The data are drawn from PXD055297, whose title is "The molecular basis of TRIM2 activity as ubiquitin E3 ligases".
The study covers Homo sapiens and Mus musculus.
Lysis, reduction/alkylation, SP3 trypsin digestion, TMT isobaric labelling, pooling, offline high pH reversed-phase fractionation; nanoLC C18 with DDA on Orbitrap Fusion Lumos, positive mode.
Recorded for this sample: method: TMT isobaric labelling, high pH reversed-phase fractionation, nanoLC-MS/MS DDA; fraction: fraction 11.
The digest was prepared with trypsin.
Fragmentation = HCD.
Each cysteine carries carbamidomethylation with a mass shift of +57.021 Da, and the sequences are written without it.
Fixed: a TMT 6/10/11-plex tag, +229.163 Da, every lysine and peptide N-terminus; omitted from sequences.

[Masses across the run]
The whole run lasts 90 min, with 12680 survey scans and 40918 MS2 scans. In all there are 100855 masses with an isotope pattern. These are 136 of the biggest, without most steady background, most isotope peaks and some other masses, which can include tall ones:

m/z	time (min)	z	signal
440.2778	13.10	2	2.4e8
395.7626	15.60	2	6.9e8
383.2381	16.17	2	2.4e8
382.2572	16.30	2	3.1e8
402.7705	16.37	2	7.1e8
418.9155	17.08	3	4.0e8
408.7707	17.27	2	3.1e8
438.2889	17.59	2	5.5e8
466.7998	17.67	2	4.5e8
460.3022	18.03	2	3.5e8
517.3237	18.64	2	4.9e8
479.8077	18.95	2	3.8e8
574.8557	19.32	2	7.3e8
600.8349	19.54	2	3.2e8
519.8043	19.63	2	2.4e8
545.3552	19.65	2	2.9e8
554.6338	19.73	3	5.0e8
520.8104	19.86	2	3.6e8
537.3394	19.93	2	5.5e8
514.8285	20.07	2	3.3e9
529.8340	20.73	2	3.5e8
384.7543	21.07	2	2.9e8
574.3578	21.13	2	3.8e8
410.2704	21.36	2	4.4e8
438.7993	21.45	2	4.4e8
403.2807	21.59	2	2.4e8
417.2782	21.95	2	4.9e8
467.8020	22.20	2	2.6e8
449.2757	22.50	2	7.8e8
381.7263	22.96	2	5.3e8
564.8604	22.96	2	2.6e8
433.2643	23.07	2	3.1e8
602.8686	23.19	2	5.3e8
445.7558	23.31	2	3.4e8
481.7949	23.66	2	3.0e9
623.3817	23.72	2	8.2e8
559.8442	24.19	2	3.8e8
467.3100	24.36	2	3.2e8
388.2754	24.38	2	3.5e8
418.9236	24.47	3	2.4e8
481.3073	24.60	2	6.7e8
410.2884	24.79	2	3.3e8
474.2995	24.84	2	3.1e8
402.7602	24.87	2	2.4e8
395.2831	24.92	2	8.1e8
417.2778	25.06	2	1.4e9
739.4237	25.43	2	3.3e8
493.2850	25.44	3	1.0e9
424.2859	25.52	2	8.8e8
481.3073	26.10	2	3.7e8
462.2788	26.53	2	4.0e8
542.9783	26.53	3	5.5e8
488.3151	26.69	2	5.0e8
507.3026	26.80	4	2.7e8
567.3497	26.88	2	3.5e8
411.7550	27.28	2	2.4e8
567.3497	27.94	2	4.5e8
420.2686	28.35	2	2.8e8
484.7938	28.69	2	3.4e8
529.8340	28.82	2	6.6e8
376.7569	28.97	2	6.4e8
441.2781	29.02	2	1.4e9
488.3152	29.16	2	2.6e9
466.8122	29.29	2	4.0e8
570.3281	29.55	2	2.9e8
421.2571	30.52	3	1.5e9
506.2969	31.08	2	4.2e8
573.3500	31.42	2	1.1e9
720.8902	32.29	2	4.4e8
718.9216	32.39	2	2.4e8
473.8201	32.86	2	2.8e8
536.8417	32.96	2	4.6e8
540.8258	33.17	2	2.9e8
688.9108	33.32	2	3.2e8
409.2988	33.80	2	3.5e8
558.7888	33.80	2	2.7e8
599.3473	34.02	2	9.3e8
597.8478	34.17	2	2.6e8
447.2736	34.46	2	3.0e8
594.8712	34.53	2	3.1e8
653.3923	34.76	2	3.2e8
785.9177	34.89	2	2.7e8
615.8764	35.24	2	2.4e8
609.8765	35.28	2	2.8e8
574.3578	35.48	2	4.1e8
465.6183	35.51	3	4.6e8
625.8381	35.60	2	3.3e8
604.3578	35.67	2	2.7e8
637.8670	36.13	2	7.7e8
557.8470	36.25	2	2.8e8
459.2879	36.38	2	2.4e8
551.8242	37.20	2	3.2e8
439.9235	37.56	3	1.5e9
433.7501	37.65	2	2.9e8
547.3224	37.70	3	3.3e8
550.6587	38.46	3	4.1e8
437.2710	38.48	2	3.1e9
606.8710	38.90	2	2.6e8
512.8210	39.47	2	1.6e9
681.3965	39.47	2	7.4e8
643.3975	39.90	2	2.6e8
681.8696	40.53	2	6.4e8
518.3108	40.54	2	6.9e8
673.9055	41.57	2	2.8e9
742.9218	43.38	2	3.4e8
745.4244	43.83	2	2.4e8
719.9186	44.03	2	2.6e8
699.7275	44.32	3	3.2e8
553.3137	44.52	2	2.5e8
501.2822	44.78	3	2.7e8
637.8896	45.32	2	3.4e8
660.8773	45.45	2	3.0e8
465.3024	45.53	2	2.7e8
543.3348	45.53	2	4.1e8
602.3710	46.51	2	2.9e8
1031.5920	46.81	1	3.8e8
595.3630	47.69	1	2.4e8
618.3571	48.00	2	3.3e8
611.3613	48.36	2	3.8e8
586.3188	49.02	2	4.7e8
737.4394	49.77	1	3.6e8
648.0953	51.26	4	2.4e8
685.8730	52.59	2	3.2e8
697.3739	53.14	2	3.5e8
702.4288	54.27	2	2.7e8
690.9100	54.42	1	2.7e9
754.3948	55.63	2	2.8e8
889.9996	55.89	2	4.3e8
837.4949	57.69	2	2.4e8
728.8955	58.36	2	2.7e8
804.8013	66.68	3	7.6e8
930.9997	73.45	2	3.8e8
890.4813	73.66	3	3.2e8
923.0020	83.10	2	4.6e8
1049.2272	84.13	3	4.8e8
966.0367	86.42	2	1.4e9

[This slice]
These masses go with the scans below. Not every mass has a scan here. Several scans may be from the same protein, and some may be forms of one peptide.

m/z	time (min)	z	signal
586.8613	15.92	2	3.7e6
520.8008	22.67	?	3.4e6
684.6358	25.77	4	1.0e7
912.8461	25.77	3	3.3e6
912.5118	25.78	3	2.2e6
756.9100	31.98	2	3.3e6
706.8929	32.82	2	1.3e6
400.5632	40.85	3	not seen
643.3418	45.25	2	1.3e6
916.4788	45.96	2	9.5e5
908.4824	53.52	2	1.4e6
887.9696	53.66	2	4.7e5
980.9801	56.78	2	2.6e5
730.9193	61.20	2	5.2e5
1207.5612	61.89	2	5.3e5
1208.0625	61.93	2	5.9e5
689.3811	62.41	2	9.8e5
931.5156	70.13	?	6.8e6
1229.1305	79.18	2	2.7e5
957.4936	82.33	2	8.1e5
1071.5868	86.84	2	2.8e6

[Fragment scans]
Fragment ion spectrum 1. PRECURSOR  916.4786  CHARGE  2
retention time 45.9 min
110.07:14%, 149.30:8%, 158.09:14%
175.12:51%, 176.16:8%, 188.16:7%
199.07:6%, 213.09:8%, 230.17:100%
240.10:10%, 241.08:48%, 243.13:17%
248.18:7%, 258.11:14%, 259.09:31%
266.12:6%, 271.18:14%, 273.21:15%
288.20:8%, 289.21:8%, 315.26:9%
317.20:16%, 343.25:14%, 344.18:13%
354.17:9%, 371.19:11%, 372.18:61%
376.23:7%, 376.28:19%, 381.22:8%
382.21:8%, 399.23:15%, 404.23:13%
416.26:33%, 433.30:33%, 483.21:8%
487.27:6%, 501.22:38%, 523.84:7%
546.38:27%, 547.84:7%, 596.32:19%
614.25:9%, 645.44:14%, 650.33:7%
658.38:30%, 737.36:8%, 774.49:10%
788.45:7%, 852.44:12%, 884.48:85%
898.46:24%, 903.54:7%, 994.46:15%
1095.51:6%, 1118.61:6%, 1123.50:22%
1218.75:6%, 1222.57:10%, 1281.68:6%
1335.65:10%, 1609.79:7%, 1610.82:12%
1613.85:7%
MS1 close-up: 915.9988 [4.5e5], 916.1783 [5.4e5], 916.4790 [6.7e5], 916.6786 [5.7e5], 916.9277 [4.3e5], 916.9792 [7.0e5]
Likeliest peptide: SSM[Oxidation]YSQEEVLGK
Confidence: firm
From: Nuclear pore complex protein Nup133 (Nup133, Q8R0G9)
What each peak is:
- 230.17: whole tag
- 289.21: a_1
- 317.20: b_1
- 376.23: a_2
- 376.28: y_1
- 404.23: b_2
- 433.30: y_2
- 487.27: b_3-CH4SO
- 546.38: y_3
- 645.44: y_4
- 650.33: b_4-CH4SO
- 737.36: b_5-CH4SO
- 774.49: y_5
- 884.48: parent-CH4SO²⁺
- 903.54: y_6
- 994.46: b_7-CH4SO
- 1118.61: y_8
- 1123.50: b_8-CH4SO
- 1222.57: b_9-CH4SO
- 1281.68: y_9
- 1335.65: b_10-CH4SO

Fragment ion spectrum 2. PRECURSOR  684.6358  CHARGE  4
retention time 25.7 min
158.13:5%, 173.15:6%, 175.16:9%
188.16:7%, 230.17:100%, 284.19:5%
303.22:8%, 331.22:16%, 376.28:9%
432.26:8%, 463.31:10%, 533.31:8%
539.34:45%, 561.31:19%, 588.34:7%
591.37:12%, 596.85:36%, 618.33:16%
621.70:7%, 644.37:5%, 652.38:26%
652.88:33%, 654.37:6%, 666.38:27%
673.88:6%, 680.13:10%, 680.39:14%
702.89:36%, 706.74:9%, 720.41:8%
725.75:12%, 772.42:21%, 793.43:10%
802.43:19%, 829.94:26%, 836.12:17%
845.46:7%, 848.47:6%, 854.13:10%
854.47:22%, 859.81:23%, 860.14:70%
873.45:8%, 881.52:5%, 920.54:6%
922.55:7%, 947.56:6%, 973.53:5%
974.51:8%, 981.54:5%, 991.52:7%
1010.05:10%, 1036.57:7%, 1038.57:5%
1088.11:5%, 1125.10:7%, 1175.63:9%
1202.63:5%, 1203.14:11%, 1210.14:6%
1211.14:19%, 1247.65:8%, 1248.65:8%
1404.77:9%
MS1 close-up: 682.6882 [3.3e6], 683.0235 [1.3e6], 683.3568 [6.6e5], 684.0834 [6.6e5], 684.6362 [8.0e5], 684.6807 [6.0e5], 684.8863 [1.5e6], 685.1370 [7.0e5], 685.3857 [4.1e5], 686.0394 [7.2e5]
Likeliest peptide: TTEGPSATKPDDKEQSK
Confidence: firm
From: Microtubule-associated protein 6 (Map6, Q7TSJ2)
What each peak is:
- 230.17: whole tag
- 303.22: a_1
- 331.22: b_1
- 376.28: y_1
- 432.26: b_2
- 463.31: y_2
- 533.31: a_3
- 539.34: y_5²⁺
- 561.31: b_3
- 588.34: y_6-NH3²⁺
- 591.37: y_3
- 596.85: y_6²⁺
- 618.33: b_4
- 621.70: y_10³⁺
- 654.37: y_7²⁺
- 666.38: b_9²⁺
- 680.13: parent-H2O⁴⁺
- 680.39: parent-NH3⁴⁺
- 702.89: y_8²⁺
- 706.74: y_13³⁺
- 720.41: y_4
- 725.75: y_14³⁺
- 772.42: b_11²⁺
- 829.94: b_12²⁺
- 845.46: a_7
- 873.45: b_7
- 881.52: y_9²⁺
- 974.51: b_8
- 1088.11: y_14²⁺
- 1404.77: y_8

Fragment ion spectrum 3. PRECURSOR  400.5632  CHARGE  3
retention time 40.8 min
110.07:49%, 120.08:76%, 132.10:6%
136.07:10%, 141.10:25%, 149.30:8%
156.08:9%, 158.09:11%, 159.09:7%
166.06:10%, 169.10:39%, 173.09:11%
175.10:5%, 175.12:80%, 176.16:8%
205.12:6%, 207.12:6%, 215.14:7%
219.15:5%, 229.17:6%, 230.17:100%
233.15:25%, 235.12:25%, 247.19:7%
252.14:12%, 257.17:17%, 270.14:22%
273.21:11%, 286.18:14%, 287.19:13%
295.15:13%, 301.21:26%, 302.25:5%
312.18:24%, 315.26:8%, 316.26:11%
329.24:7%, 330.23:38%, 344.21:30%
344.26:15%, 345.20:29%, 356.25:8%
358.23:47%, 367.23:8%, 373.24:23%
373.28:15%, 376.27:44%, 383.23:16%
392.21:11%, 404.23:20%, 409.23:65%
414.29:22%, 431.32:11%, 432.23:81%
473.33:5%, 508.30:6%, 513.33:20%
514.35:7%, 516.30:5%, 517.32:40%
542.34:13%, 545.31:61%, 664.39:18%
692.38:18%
Likeliest peptide: DSLFVPHR
Confidence: firm
From: Sodium channel protein type 3 subunit alpha (Scn3a, A2ASI5) (or a close relative)
What each peak is:
- 110.07: imm H
- 120.08: imm F
- 158.09: y_1-NH3
- 175.12: y_1
- 205.12: y_3²⁺
- 207.12: PH-CO internal
- 230.17: whole tag
- 235.12: PH internal
- 295.15: y_2-NH3
- 312.18: y_2
- 345.20: b_1
- 392.21: y_3-NH3
- 404.23: a_2
- 409.23: y_3
- 432.23: b_2
- 508.30: y_4
- 517.32: a_3
- 545.31: b_3
- 664.39: a_4
- 692.38: b_4

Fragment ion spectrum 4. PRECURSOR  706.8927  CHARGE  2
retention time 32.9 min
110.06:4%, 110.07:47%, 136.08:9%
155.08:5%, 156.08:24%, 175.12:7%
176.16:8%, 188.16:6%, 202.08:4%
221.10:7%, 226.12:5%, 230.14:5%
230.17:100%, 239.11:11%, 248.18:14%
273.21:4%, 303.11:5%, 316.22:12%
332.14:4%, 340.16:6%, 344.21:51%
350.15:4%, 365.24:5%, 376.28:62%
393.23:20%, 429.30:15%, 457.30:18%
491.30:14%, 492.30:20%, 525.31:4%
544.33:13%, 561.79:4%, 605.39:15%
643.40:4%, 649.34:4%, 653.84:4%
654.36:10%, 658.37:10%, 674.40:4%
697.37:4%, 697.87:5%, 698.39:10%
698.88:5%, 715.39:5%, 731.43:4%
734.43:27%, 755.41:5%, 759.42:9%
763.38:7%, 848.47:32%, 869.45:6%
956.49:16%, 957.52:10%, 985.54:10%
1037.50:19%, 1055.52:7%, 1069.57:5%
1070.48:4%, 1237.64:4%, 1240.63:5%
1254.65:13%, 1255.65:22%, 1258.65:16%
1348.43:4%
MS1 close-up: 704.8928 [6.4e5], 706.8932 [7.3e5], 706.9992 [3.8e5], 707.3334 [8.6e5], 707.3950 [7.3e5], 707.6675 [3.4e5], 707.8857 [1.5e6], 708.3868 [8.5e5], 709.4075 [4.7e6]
Likeliest peptide: NISNTYDK
Confidence: firm
From: Sodium channel protein type 3 subunit alpha (Scn3a, A2ASI5)
What each peak is:
- 136.08: imm Y
- 230.17: whole tag
- 316.22: a_1
- 344.21: b_1
- 376.28: y_1
- 429.30: a_2
- 457.30: b_2
- 491.30: y_2
- 544.33: b_3
- 654.36: y_3
- 658.37: b_4
- 731.43: a_5
- 755.41: y_4
- 759.42: b_5
- 869.45: y_5
- 956.49: y_6
- 1037.50: b_7
- 1069.57: y_7

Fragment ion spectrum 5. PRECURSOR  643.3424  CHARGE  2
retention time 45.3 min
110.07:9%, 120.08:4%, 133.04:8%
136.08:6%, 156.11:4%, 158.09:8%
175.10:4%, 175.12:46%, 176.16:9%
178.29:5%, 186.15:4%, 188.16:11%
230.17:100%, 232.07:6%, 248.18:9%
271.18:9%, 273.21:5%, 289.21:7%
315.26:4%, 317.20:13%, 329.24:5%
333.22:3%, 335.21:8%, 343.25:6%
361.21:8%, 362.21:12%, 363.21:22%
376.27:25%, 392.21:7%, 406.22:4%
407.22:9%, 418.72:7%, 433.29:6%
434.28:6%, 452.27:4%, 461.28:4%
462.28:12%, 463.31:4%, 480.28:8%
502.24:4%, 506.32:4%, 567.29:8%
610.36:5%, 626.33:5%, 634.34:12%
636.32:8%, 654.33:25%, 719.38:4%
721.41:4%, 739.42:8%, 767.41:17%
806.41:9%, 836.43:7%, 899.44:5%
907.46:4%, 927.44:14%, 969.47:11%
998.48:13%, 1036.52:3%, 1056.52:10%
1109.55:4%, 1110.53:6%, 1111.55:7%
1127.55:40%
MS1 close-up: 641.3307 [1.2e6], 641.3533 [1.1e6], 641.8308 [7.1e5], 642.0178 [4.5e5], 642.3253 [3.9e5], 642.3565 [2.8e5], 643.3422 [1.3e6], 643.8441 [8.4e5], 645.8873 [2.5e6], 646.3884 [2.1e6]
Likeliest peptide: SYSSICALR
Confidence: firm
From: Insulin-like growth factor-binding protein-like 1 (Igfbpl1, Q80W15)
What each peak is:
- 133.04: imm C(cam)
- 136.08: imm Y
- 158.09: y_1-NH3
- 175.12: y_1
- 230.17: whole tag
- 271.18: y_2-NH3
- 289.21: a_1
- 317.20: b_1
- 502.24: y_4-NH3
- 567.29: b_3
- 626.33: a_4
- 634.34: parent-H2O²⁺
- 636.32: b_4-H2O
- 654.33: b_4
- 719.38: y_6
- 739.42: a_5
- 767.41: b_5
- 806.41: y_7
- 899.44: a_6
- 927.44: b_6
- 969.47: y_8
- 998.48: b_7

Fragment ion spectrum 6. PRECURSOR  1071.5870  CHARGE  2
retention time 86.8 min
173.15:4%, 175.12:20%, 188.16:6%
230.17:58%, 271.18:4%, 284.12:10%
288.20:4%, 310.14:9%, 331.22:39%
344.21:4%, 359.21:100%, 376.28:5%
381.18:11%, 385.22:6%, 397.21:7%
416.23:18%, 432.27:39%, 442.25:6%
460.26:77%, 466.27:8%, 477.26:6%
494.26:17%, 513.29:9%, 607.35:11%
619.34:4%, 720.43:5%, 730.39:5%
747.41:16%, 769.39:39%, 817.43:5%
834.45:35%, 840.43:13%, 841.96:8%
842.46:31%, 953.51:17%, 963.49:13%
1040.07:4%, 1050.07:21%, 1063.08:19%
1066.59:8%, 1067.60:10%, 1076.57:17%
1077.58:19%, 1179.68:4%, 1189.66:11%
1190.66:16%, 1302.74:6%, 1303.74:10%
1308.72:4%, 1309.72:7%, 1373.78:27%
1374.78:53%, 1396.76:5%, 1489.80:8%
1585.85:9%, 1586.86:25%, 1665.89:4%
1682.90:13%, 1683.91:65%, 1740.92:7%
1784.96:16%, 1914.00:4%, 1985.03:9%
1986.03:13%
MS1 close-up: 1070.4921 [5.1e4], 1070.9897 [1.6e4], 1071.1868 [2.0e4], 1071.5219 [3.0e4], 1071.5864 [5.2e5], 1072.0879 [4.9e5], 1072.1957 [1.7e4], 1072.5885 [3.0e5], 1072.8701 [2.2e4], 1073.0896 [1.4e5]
Likeliest peptide: ETPPDALILESPFTNIR
Confidence: firm
From: Lysophosphatidylserine lipase ABHD12 (Abhd12, Q99LR1)
What each peak is:
- 175.12: y_1
- 230.17: whole tag
- 271.18: y_2-NH3
- 284.12: PDA internal
- 288.20: y_2
- 310.14: PPD internal
- 331.22: a_1
- 359.21: b_1
- 381.18: PPDA internal
- 385.22: y_3-NH3
- 397.21: PDAL internal
- 432.27: a_2
- 442.25: b_2-H2O
- 460.26: b_2
- 494.26: PPDAL internal
- 607.35: PPDALI internal
- 730.39: y_6-NH3
- 747.41: y_6
- 769.39: b_5
- 817.43: y_7-NH3
- 834.45: y_7
- 840.43: b_6
- 841.96: y_15²⁺
- 953.51: b_7
- 963.49: y_8
- 1063.08: parent-NH3²⁺
- 1066.59: b_8
- 1067.60: b_8+i
- 1076.57: y_9
- 1077.58: y_9+i
- 1179.68: b_9
- 1189.66: y_10
- 1190.66: y_10+i
- 1302.74: y_11
- 1308.72: b_10
- 1373.78: y_12
- 1585.85: y_14
- 1665.89: y_15-NH3
- 1682.90: y_15
- 1740.92: b_14

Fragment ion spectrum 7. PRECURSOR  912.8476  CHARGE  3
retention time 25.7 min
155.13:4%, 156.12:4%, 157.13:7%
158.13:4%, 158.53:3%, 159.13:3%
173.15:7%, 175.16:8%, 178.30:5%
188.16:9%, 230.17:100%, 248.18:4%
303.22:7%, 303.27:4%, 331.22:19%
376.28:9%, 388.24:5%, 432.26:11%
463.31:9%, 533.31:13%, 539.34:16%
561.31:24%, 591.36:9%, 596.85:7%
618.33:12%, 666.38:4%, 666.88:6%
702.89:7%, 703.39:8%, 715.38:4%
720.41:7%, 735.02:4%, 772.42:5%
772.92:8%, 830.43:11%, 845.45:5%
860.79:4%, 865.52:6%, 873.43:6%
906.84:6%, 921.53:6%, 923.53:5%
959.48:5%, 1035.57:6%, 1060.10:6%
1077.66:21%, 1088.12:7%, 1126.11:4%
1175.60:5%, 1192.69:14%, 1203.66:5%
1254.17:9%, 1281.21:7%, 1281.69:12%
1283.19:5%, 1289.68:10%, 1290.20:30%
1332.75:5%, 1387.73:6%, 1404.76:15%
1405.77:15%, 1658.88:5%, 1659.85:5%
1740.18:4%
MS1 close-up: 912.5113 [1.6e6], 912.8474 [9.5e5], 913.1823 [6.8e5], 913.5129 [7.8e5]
Likeliest peptide: TTEGPSATKPDDKEQSK as its M+1 isotope
Confidence: firm
From: Microtubule-associated protein 6 (Map6, Q7TSJ2)
What each peak is:
- 230.17: whole tag
- 303.22: a_1
- 331.22: b_1
- 376.28: y_1
- 432.26: b_2
- 463.31: y_2
- 533.31: a_3
- 539.34: y_5²⁺
- 561.31: b_3
- 591.36: y_3
- 596.85: y_6²⁺
- 618.33: b_4
- 666.38: b_9²⁺
- 702.89: y_8²⁺
- 703.39: y_4-NH3
- 715.38: b_5
- 720.41: y_4
- 772.42: b_11²⁺
- 772.92: b_11²⁺+i
- 873.43: b_7
- 906.84: parent-NH3³⁺
- 923.53: y_10-NH3²⁺
- 1077.66: y_5
- 1088.12: y_14²⁺
- 1192.69: y_6
- 1387.73: y_8-NH3
- 1404.76: y_8
- 1405.77: y_8+i
- 1658.88: b_12

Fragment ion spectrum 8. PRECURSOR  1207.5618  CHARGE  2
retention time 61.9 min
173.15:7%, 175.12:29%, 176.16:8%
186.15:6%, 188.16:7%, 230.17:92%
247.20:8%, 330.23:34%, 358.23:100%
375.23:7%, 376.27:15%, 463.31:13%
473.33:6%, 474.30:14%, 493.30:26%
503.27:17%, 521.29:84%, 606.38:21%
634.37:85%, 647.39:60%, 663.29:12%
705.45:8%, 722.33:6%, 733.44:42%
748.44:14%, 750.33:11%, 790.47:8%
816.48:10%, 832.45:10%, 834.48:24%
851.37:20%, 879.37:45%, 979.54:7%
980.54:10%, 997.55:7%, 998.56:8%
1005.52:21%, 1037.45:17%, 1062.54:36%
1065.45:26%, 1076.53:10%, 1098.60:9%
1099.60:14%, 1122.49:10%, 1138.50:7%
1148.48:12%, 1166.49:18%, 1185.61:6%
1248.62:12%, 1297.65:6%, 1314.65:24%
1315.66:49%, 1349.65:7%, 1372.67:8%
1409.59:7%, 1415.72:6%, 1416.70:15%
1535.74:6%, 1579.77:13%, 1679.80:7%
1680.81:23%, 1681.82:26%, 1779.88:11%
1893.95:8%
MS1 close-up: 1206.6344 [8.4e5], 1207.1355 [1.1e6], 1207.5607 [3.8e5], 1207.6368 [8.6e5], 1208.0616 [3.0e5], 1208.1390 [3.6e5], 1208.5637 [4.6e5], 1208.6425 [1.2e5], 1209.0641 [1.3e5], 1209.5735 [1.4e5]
Likeliest peptide: GSECSEWTWGPCTPSSK
Confidence: firm
From: Midkine (Mdk, P12025)
What each peak is:
- 230.17: whole tag
- 376.27: y_1
- 463.31: y_2
- 503.27: b_3
- 647.39: y_4
- 663.29: b_4
- 722.33: a_5
- 748.44: y_5
- 750.33: b_5
- 851.37: a_6
- 879.37: b_6
- 1005.52: y_7
- 1037.45: a_7
- 1062.54: y_8
- 1065.45: b_7
- 1138.50: a_8
- 1148.48: b_8-H2O
- 1166.49: b_8
- 1248.62: y_9
- 1409.59: b_10
- 1535.74: y_11
Probably co-isolated: QYLVTYTPAAGGETQEVTVR, charge 2, m/z 1206.63; its peaks: y_1 175.12, y_3 375.23, y_4 474.30, b_2 521.29, b_3 634.37, b_4 733.44, y_7 832.45, b_5 834.48, b_6 997.55, b_7 1098.60, y_13 1314.65

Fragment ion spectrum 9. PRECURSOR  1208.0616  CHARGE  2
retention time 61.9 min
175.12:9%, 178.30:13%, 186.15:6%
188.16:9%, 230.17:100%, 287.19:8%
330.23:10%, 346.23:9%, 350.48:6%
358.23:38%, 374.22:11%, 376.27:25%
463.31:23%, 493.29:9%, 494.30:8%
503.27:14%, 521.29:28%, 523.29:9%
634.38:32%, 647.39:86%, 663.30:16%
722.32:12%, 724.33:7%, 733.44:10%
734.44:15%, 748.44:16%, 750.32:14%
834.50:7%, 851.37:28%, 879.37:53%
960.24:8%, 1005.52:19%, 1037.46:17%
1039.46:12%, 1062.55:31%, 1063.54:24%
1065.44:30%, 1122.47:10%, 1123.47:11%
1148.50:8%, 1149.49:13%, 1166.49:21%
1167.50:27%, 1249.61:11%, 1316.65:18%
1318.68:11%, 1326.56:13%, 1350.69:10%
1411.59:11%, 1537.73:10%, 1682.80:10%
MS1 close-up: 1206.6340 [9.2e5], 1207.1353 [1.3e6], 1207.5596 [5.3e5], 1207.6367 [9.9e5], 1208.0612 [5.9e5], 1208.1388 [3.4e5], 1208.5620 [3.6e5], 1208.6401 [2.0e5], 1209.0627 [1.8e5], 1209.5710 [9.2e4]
Likeliest peptide: GSECSEWTWGPCTPSSK as its M+1 isotope
Confidence: firm
From: Midkine (Mdk, P12025)
What each peak is:
- 230.17: whole tag
- 287.19: b_1
- 346.23: a_2
- 374.22: b_2
- 376.27: y_1
- 463.31: y_2
- 503.27: b_3
- 647.39: y_4
- 663.30: b_4
- 748.44: y_5
- 750.32: b_5
- 851.37: a_6
- 879.37: b_6
- 1005.52: y_7
- 1037.46: a_7
- 1062.55: y_8
- 1065.44: b_7
- 1148.50: b_8-H2O
- 1166.49: b_8
- 1167.50: b_8+i

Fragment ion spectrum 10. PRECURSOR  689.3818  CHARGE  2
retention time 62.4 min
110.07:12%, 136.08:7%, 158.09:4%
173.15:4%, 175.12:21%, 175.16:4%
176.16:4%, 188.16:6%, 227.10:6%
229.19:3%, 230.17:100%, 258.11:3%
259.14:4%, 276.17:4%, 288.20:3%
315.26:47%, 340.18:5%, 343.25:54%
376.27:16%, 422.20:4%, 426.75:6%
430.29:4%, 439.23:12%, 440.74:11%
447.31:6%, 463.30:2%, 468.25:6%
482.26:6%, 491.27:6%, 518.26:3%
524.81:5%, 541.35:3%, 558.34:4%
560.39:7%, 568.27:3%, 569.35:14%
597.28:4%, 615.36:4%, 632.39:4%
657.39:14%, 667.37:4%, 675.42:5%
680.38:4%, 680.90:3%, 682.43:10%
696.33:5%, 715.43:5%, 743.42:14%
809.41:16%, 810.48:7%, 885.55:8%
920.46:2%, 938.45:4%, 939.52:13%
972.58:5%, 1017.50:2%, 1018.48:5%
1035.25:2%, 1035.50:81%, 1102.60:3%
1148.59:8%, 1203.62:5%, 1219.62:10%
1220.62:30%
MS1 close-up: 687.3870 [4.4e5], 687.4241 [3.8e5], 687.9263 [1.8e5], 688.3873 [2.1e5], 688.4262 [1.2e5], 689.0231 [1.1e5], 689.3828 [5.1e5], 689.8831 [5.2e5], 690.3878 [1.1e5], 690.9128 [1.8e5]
Likeliest peptide: LPELQEYTR
Confidence: firm
From: Surfeit locus protein 2 (Surf2, P09926)
What each peak is:
- 136.08: imm Y
- 158.09: y_1-NH3
- 175.12: y_1
- 227.10: PE internal
- 230.17: whole tag
- 258.11: QE internal
- 259.14: y_2-NH3
- 276.17: y_2
- 315.26: a_1
- 340.18: PEL internal
- 343.25: b_1
- 422.20: y_3-NH3
- 439.23: y_3
- 518.26: y_8²⁺
- 541.35: a_3
- 568.27: y_4
- 569.35: b_3
- 597.28: PELQE internal
- 680.38: parent-H2O²⁺
- 682.43: b_4
- 696.33: y_5
- 809.41: y_6
- 810.48: b_5
- 920.46: y_7-H2O
- 938.45: y_7
- 939.52: b_6
- 1017.50: y_8-H2O
- 1018.48: y_8-NH3
- 1035.50: y_8
- 1102.60: b_7

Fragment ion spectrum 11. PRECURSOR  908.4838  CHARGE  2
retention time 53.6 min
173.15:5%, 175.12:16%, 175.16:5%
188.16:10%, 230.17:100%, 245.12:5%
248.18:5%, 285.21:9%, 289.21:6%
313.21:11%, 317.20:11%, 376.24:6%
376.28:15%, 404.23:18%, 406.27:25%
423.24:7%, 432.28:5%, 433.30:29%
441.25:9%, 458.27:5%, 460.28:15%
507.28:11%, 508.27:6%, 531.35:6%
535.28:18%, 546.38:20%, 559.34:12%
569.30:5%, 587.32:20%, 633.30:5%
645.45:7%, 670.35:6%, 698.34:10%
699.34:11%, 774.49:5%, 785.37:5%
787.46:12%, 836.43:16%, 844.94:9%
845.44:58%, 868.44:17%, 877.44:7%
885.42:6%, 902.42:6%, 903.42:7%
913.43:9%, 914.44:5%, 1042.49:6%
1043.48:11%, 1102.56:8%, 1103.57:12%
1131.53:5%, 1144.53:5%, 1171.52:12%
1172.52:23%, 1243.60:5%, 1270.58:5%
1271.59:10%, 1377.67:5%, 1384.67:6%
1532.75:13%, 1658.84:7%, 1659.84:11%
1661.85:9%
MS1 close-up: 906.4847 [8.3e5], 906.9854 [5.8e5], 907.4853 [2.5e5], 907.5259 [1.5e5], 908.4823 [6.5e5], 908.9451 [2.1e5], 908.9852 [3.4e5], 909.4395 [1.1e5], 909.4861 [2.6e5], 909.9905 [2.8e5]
Against scan 1, this peptide measures about 15.99 Da lighter. The peaks in common include that scan's b_1, b_2, y_1, y_2, y_3, y_4 and y_5.
Likeliest peptide: SSMYSQEEVLGK
Confidence: firm
From: Nuclear pore complex protein Nup133 (Nup133, Q8R0G9)
What each peak is:
- 230.17: whole tag
- 289.21: a_1
- 317.20: b_1
- 376.24: a_2
- 376.28: y_1
- 404.23: b_2
- 433.30: y_2
- 507.28: a_3
- 535.28: b_3
- 546.38: y_3
- 645.45: y_4
- 670.35: a_4
- 698.34: b_4
- 774.49: y_5
- 785.37: b_5
- 913.43: b_6
- 1171.52: b_8
- 1270.58: b_9

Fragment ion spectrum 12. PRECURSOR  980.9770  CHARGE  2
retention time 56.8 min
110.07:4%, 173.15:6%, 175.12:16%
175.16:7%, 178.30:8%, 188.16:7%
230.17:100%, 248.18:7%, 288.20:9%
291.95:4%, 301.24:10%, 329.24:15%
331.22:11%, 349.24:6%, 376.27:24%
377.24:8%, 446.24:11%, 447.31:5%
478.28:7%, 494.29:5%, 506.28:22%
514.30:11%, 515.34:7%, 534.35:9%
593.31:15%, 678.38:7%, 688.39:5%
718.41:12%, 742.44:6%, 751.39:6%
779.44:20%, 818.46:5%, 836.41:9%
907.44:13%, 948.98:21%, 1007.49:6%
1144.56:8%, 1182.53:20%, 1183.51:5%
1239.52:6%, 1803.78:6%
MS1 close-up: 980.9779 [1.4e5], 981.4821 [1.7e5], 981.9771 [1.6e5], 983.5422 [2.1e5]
Likeliest peptide: FESWGACDGSTGTK
Confidence: firm
From: Midkine (Mdk, P12025)
What each peak is:
- 230.17: whole tag
- 349.24: a_1
- 376.27: y_1
- 377.24: b_1
- 478.28: a_2
- 506.28: b_2
- 534.35: y_3
- 593.31: b_3
- 779.44: y_6
- 836.41: b_5
- 907.44: b_6
- 1182.53: b_8
- 1239.52: b_9

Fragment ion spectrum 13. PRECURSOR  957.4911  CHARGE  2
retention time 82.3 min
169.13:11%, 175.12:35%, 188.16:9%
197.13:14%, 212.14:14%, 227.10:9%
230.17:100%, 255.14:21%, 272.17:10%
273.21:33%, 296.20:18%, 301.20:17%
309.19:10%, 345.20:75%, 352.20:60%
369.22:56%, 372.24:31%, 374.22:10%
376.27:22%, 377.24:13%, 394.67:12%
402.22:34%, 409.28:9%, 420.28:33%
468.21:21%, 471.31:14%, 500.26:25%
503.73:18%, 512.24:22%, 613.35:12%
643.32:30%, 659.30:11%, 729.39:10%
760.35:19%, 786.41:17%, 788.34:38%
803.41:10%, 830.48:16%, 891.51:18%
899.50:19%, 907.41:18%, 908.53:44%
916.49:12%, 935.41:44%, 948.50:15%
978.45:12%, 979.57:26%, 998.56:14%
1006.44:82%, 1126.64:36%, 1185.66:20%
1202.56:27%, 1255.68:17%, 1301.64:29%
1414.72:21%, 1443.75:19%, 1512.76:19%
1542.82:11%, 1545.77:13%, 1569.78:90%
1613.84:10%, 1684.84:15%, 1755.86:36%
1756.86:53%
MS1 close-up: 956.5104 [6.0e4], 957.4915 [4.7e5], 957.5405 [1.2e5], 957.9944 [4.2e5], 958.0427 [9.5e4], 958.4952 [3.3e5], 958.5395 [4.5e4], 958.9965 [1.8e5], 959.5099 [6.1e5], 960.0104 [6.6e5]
Likeliest peptide: DGPCEFAPVVLMPPR
Confidence: firm
From: Insulin-like growth factor-binding protein-like 1 (Igfbpl1, Q80W15)
What each peak is:
- 169.13: PV-CO internal
- 175.12: y_1
- 197.13: PV internal
- 230.17: whole tag
- 255.14: y_2-NH3
- 272.17: y_2
- 296.20: PVV internal
- 345.20: b_1
- 352.20: y_3-NH3
- 369.22: y_3
- 374.22: a_2
- 402.22: b_2
- 409.28: PVVL internal
- 500.26: y_4
- 613.35: y_5
- 659.30: b_4
- 760.35: a_5
- 788.34: b_5
- 891.51: y_8-NH3
- 907.41: a_6
- 908.53: y_8
- 935.41: b_6
- 978.45: a_7
- 979.57: y_9
- 1006.44: b_7
- 1126.64: y_10
- 1202.56: b_9
- 1255.68: y_11
- 1301.64: b_10
- 1414.72: b_11
- 1512.76: y_13
- 1569.78: y_14

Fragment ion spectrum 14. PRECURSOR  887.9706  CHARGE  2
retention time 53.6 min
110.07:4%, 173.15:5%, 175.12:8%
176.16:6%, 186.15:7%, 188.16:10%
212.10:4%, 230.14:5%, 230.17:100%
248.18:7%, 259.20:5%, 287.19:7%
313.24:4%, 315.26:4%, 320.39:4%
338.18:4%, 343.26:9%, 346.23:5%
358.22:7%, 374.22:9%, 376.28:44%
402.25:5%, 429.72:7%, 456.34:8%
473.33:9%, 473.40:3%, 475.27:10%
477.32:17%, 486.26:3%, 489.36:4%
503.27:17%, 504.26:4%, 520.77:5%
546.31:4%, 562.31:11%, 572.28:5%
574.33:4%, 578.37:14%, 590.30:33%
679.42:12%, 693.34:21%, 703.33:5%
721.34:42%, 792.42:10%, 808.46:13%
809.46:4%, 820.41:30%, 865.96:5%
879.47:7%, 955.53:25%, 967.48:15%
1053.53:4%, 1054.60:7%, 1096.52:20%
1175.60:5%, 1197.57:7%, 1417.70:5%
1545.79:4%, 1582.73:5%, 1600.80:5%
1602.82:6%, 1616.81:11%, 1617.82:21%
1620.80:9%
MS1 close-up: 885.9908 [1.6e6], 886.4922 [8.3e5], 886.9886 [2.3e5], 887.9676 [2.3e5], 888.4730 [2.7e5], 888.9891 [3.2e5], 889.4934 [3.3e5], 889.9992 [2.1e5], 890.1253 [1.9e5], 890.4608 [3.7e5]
Likeliest peptide: GSESMVFETTTK
Confidence: firm
From: Nuclear pore complex protein Nup133 (Nup133, Q8R0G9)
What each peak is:
- 230.17: whole tag
- 259.20: a_1
- 287.19: b_1
- 346.23: a_2
- 374.22: b_2
- 376.28: y_1
- 475.27: a_3
- 477.32: y_2
- 503.27: b_3
- 578.37: y_3
- 590.30: b_4
- 679.42: y_4
- 693.34: a_5
- 703.33: b_5-H2O
- 721.34: b_5
- 808.46: y_5
- 820.41: b_6
- 955.53: y_6
- 967.48: b_7
- 1054.60: y_7
- 1096.52: b_8
- 1197.57: b_9

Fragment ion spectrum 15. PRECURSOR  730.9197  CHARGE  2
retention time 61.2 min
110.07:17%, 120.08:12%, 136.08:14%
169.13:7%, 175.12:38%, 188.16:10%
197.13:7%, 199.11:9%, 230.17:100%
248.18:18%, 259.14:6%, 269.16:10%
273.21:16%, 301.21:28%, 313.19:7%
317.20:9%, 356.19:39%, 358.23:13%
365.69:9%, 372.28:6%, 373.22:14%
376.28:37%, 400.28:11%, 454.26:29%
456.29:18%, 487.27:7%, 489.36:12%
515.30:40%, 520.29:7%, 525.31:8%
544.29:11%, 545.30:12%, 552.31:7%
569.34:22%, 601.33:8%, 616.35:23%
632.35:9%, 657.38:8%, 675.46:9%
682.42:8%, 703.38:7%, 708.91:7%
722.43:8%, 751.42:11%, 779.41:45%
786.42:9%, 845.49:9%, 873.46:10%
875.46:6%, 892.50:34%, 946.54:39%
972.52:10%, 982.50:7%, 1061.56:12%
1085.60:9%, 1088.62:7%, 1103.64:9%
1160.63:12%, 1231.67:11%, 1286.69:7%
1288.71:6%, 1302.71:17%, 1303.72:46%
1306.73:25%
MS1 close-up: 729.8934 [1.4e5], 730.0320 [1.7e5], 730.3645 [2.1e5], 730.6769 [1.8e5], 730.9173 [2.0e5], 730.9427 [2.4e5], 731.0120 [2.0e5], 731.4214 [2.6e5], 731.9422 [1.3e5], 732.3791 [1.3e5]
Likeliest peptide: AVDTYIPVPTR
Confidence: firm
From: Elongation factor Tu, mitochondrial (Tufm, Q8BFR5)
What each peak is:
- 136.08: imm Y
- 169.13: PV-CO internal
- 175.12: y_1
- 197.13: PV internal
- 199.11: PT internal
- 230.17: whole tag
- 259.14: y_2-NH3
- 273.21: a_1
- 301.21: b_1
- 356.19: y_3-NH3
- 372.28: a_2
- 373.22: y_3
- 400.28: b_2
- 515.30: b_3
- 552.31: y_5-NH3
- 569.34: y_5
- 616.35: b_4
- 682.42: y_6
- 751.42: a_5
- 779.41: b_5
- 845.49: y_7
- 892.50: b_6
- 946.54: y_8
- 1061.56: y_9
- 1088.62: b_8
- 1160.63: y_10

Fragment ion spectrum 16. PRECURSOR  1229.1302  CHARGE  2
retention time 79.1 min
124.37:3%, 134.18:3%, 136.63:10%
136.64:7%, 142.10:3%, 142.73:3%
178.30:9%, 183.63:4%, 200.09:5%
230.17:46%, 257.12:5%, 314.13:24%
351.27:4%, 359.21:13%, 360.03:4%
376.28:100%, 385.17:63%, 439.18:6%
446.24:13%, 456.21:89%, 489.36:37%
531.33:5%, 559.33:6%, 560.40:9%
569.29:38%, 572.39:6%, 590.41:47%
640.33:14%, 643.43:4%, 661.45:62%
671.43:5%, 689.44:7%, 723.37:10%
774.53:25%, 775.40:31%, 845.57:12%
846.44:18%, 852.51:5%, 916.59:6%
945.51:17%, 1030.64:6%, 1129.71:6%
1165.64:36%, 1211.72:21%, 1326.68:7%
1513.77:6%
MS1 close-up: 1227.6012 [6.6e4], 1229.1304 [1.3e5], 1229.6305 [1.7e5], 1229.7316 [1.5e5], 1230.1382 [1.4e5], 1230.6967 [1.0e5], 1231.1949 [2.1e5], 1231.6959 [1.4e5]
Likeliest peptide: ESITDAVWGSESNYEAIK
Confidence: firm
From: Nuclear pore complex protein Nup133 (Nup133, Q8R0G9)
What each peak is:
- 230.17: whole tag
- 359.21: b_1
- 376.28: y_1
- 446.24: b_2
- 489.36: y_2
- 531.33: a_3
- 559.33: b_3
- 560.40: y_3
- 671.43: y_4-H2O
- 689.44: y_4
- 775.40: b_5
- 846.44: b_6
- 852.51: y_5
- 945.51: b_7
- 1326.68: y_10

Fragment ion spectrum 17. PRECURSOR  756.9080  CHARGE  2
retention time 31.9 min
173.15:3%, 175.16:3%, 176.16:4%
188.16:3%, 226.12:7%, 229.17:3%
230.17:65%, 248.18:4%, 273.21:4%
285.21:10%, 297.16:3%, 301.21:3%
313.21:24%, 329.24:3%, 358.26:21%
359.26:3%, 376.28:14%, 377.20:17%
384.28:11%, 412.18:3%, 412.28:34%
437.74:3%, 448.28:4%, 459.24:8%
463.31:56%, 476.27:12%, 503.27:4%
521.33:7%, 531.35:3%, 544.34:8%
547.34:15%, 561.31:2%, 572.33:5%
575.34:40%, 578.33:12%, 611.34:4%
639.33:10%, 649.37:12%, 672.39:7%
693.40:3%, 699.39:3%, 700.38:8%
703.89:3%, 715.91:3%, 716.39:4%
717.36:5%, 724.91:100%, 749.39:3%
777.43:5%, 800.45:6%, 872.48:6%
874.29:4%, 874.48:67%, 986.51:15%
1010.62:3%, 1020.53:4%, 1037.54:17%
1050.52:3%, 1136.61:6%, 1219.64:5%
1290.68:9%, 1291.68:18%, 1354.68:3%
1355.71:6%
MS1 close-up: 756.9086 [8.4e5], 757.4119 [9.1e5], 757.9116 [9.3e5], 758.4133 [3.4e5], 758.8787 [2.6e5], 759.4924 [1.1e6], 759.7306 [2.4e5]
Likeliest peptide: M[Oxidation]VYPQADSK
Confidence: firm
From: Nuclear pore complex protein Nup133 (Nup133, Q8R0G9)
What each peak is:
- 230.17: whole tag
- 297.16: PQA internal
- 358.26: y_1-H2O
- 376.28: y_1
- 377.20: b_1
- 412.18: PQAD internal
- 412.28: b_2-CH4SO
- 437.74: y_6²⁺
- 448.28: a_2
- 463.31: y_2
- 476.27: b_2
- 561.31: y_3-NH3
- 575.34: b_3-CH4SO
- 578.33: y_3
- 611.34: a_3
- 639.33: b_3
- 649.37: y_4
- 672.39: b_4-CH4SO
- 724.91: parent-CH4SO²⁺
- 777.43: y_5
- 800.45: b_5-CH4SO
- 874.48: y_6
- 986.51: b_7-CH4SO
- 1037.54: y_7
- 1050.52: b_7
- 1136.61: y_8

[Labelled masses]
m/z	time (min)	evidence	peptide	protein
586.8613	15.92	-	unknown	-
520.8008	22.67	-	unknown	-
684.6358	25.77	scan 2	TTEGPSATKPDDKEQSK	Map6
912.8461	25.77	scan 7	TTEGPSATKPDDKEQSK as its M+1 isotope	Map6
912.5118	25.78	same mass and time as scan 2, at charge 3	TTEGPSATKPDDKEQSK	Map6
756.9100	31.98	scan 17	M[Oxidation]VYPQADSK	Nup133
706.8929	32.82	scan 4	NISNTYDK	Scn3a
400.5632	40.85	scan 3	DSLFVPHR	Scn3a (or a close relative)
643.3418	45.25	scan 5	SYSSICALR	Igfbpl1
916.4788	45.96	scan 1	SSM[Oxidation]YSQEEVLGK	Nup133
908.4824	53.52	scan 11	SSMYSQEEVLGK	Nup133
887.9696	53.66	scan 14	GSESMVFETTTK	Nup133
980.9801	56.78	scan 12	FESWGACDGSTGTK	Mdk
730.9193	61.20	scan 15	AVDTYIPVPTR	Tufm
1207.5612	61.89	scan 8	GSECSEWTWGPCTPSSK	Mdk
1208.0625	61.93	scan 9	GSECSEWTWGPCTPSSK as its M+1 isotope	Mdk
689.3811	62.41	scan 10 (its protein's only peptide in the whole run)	LPELQEYTR	Surf2 (rests on one peptide)
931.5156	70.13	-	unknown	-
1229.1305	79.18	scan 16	ESITDAVWGSESNYEAIK	Nup133
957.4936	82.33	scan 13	DGPCEFAPVVLMPPR	Igfbpl1
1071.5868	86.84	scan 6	ETPPDALILESPFTNIR	Abhd12

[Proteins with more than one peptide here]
- Scans 1, 11, 14, 16 and 17: 4 peptides of Nuclear pore complex protein Nup133 (Nup133, Q8R0G9). These scans cover residues 317-334, 497-508, 746-757 and 787-795 of its 1155 residues.
- Scans 3 and 4: 2 peptides of Sodium channel protein type 3 subunit alpha (Scn3a, A2ASI5). These scans cover residues 609-616 and 1874-1881 of its 1947 residues. 1 of the peptides could also come from a close relative.
- Scans 5 and 13: 2 peptides of Insulin-like growth factor-binding protein-like 1 (Igfbpl1, Q80W15). These scans cover residues 113-121 and 140-154 of its 270 residues.
- Scans 8, 9 and 12: 2 peptides of Midkine (Mdk, P12025). These scans cover residues 31-47 and 85-98 of its 140 residues.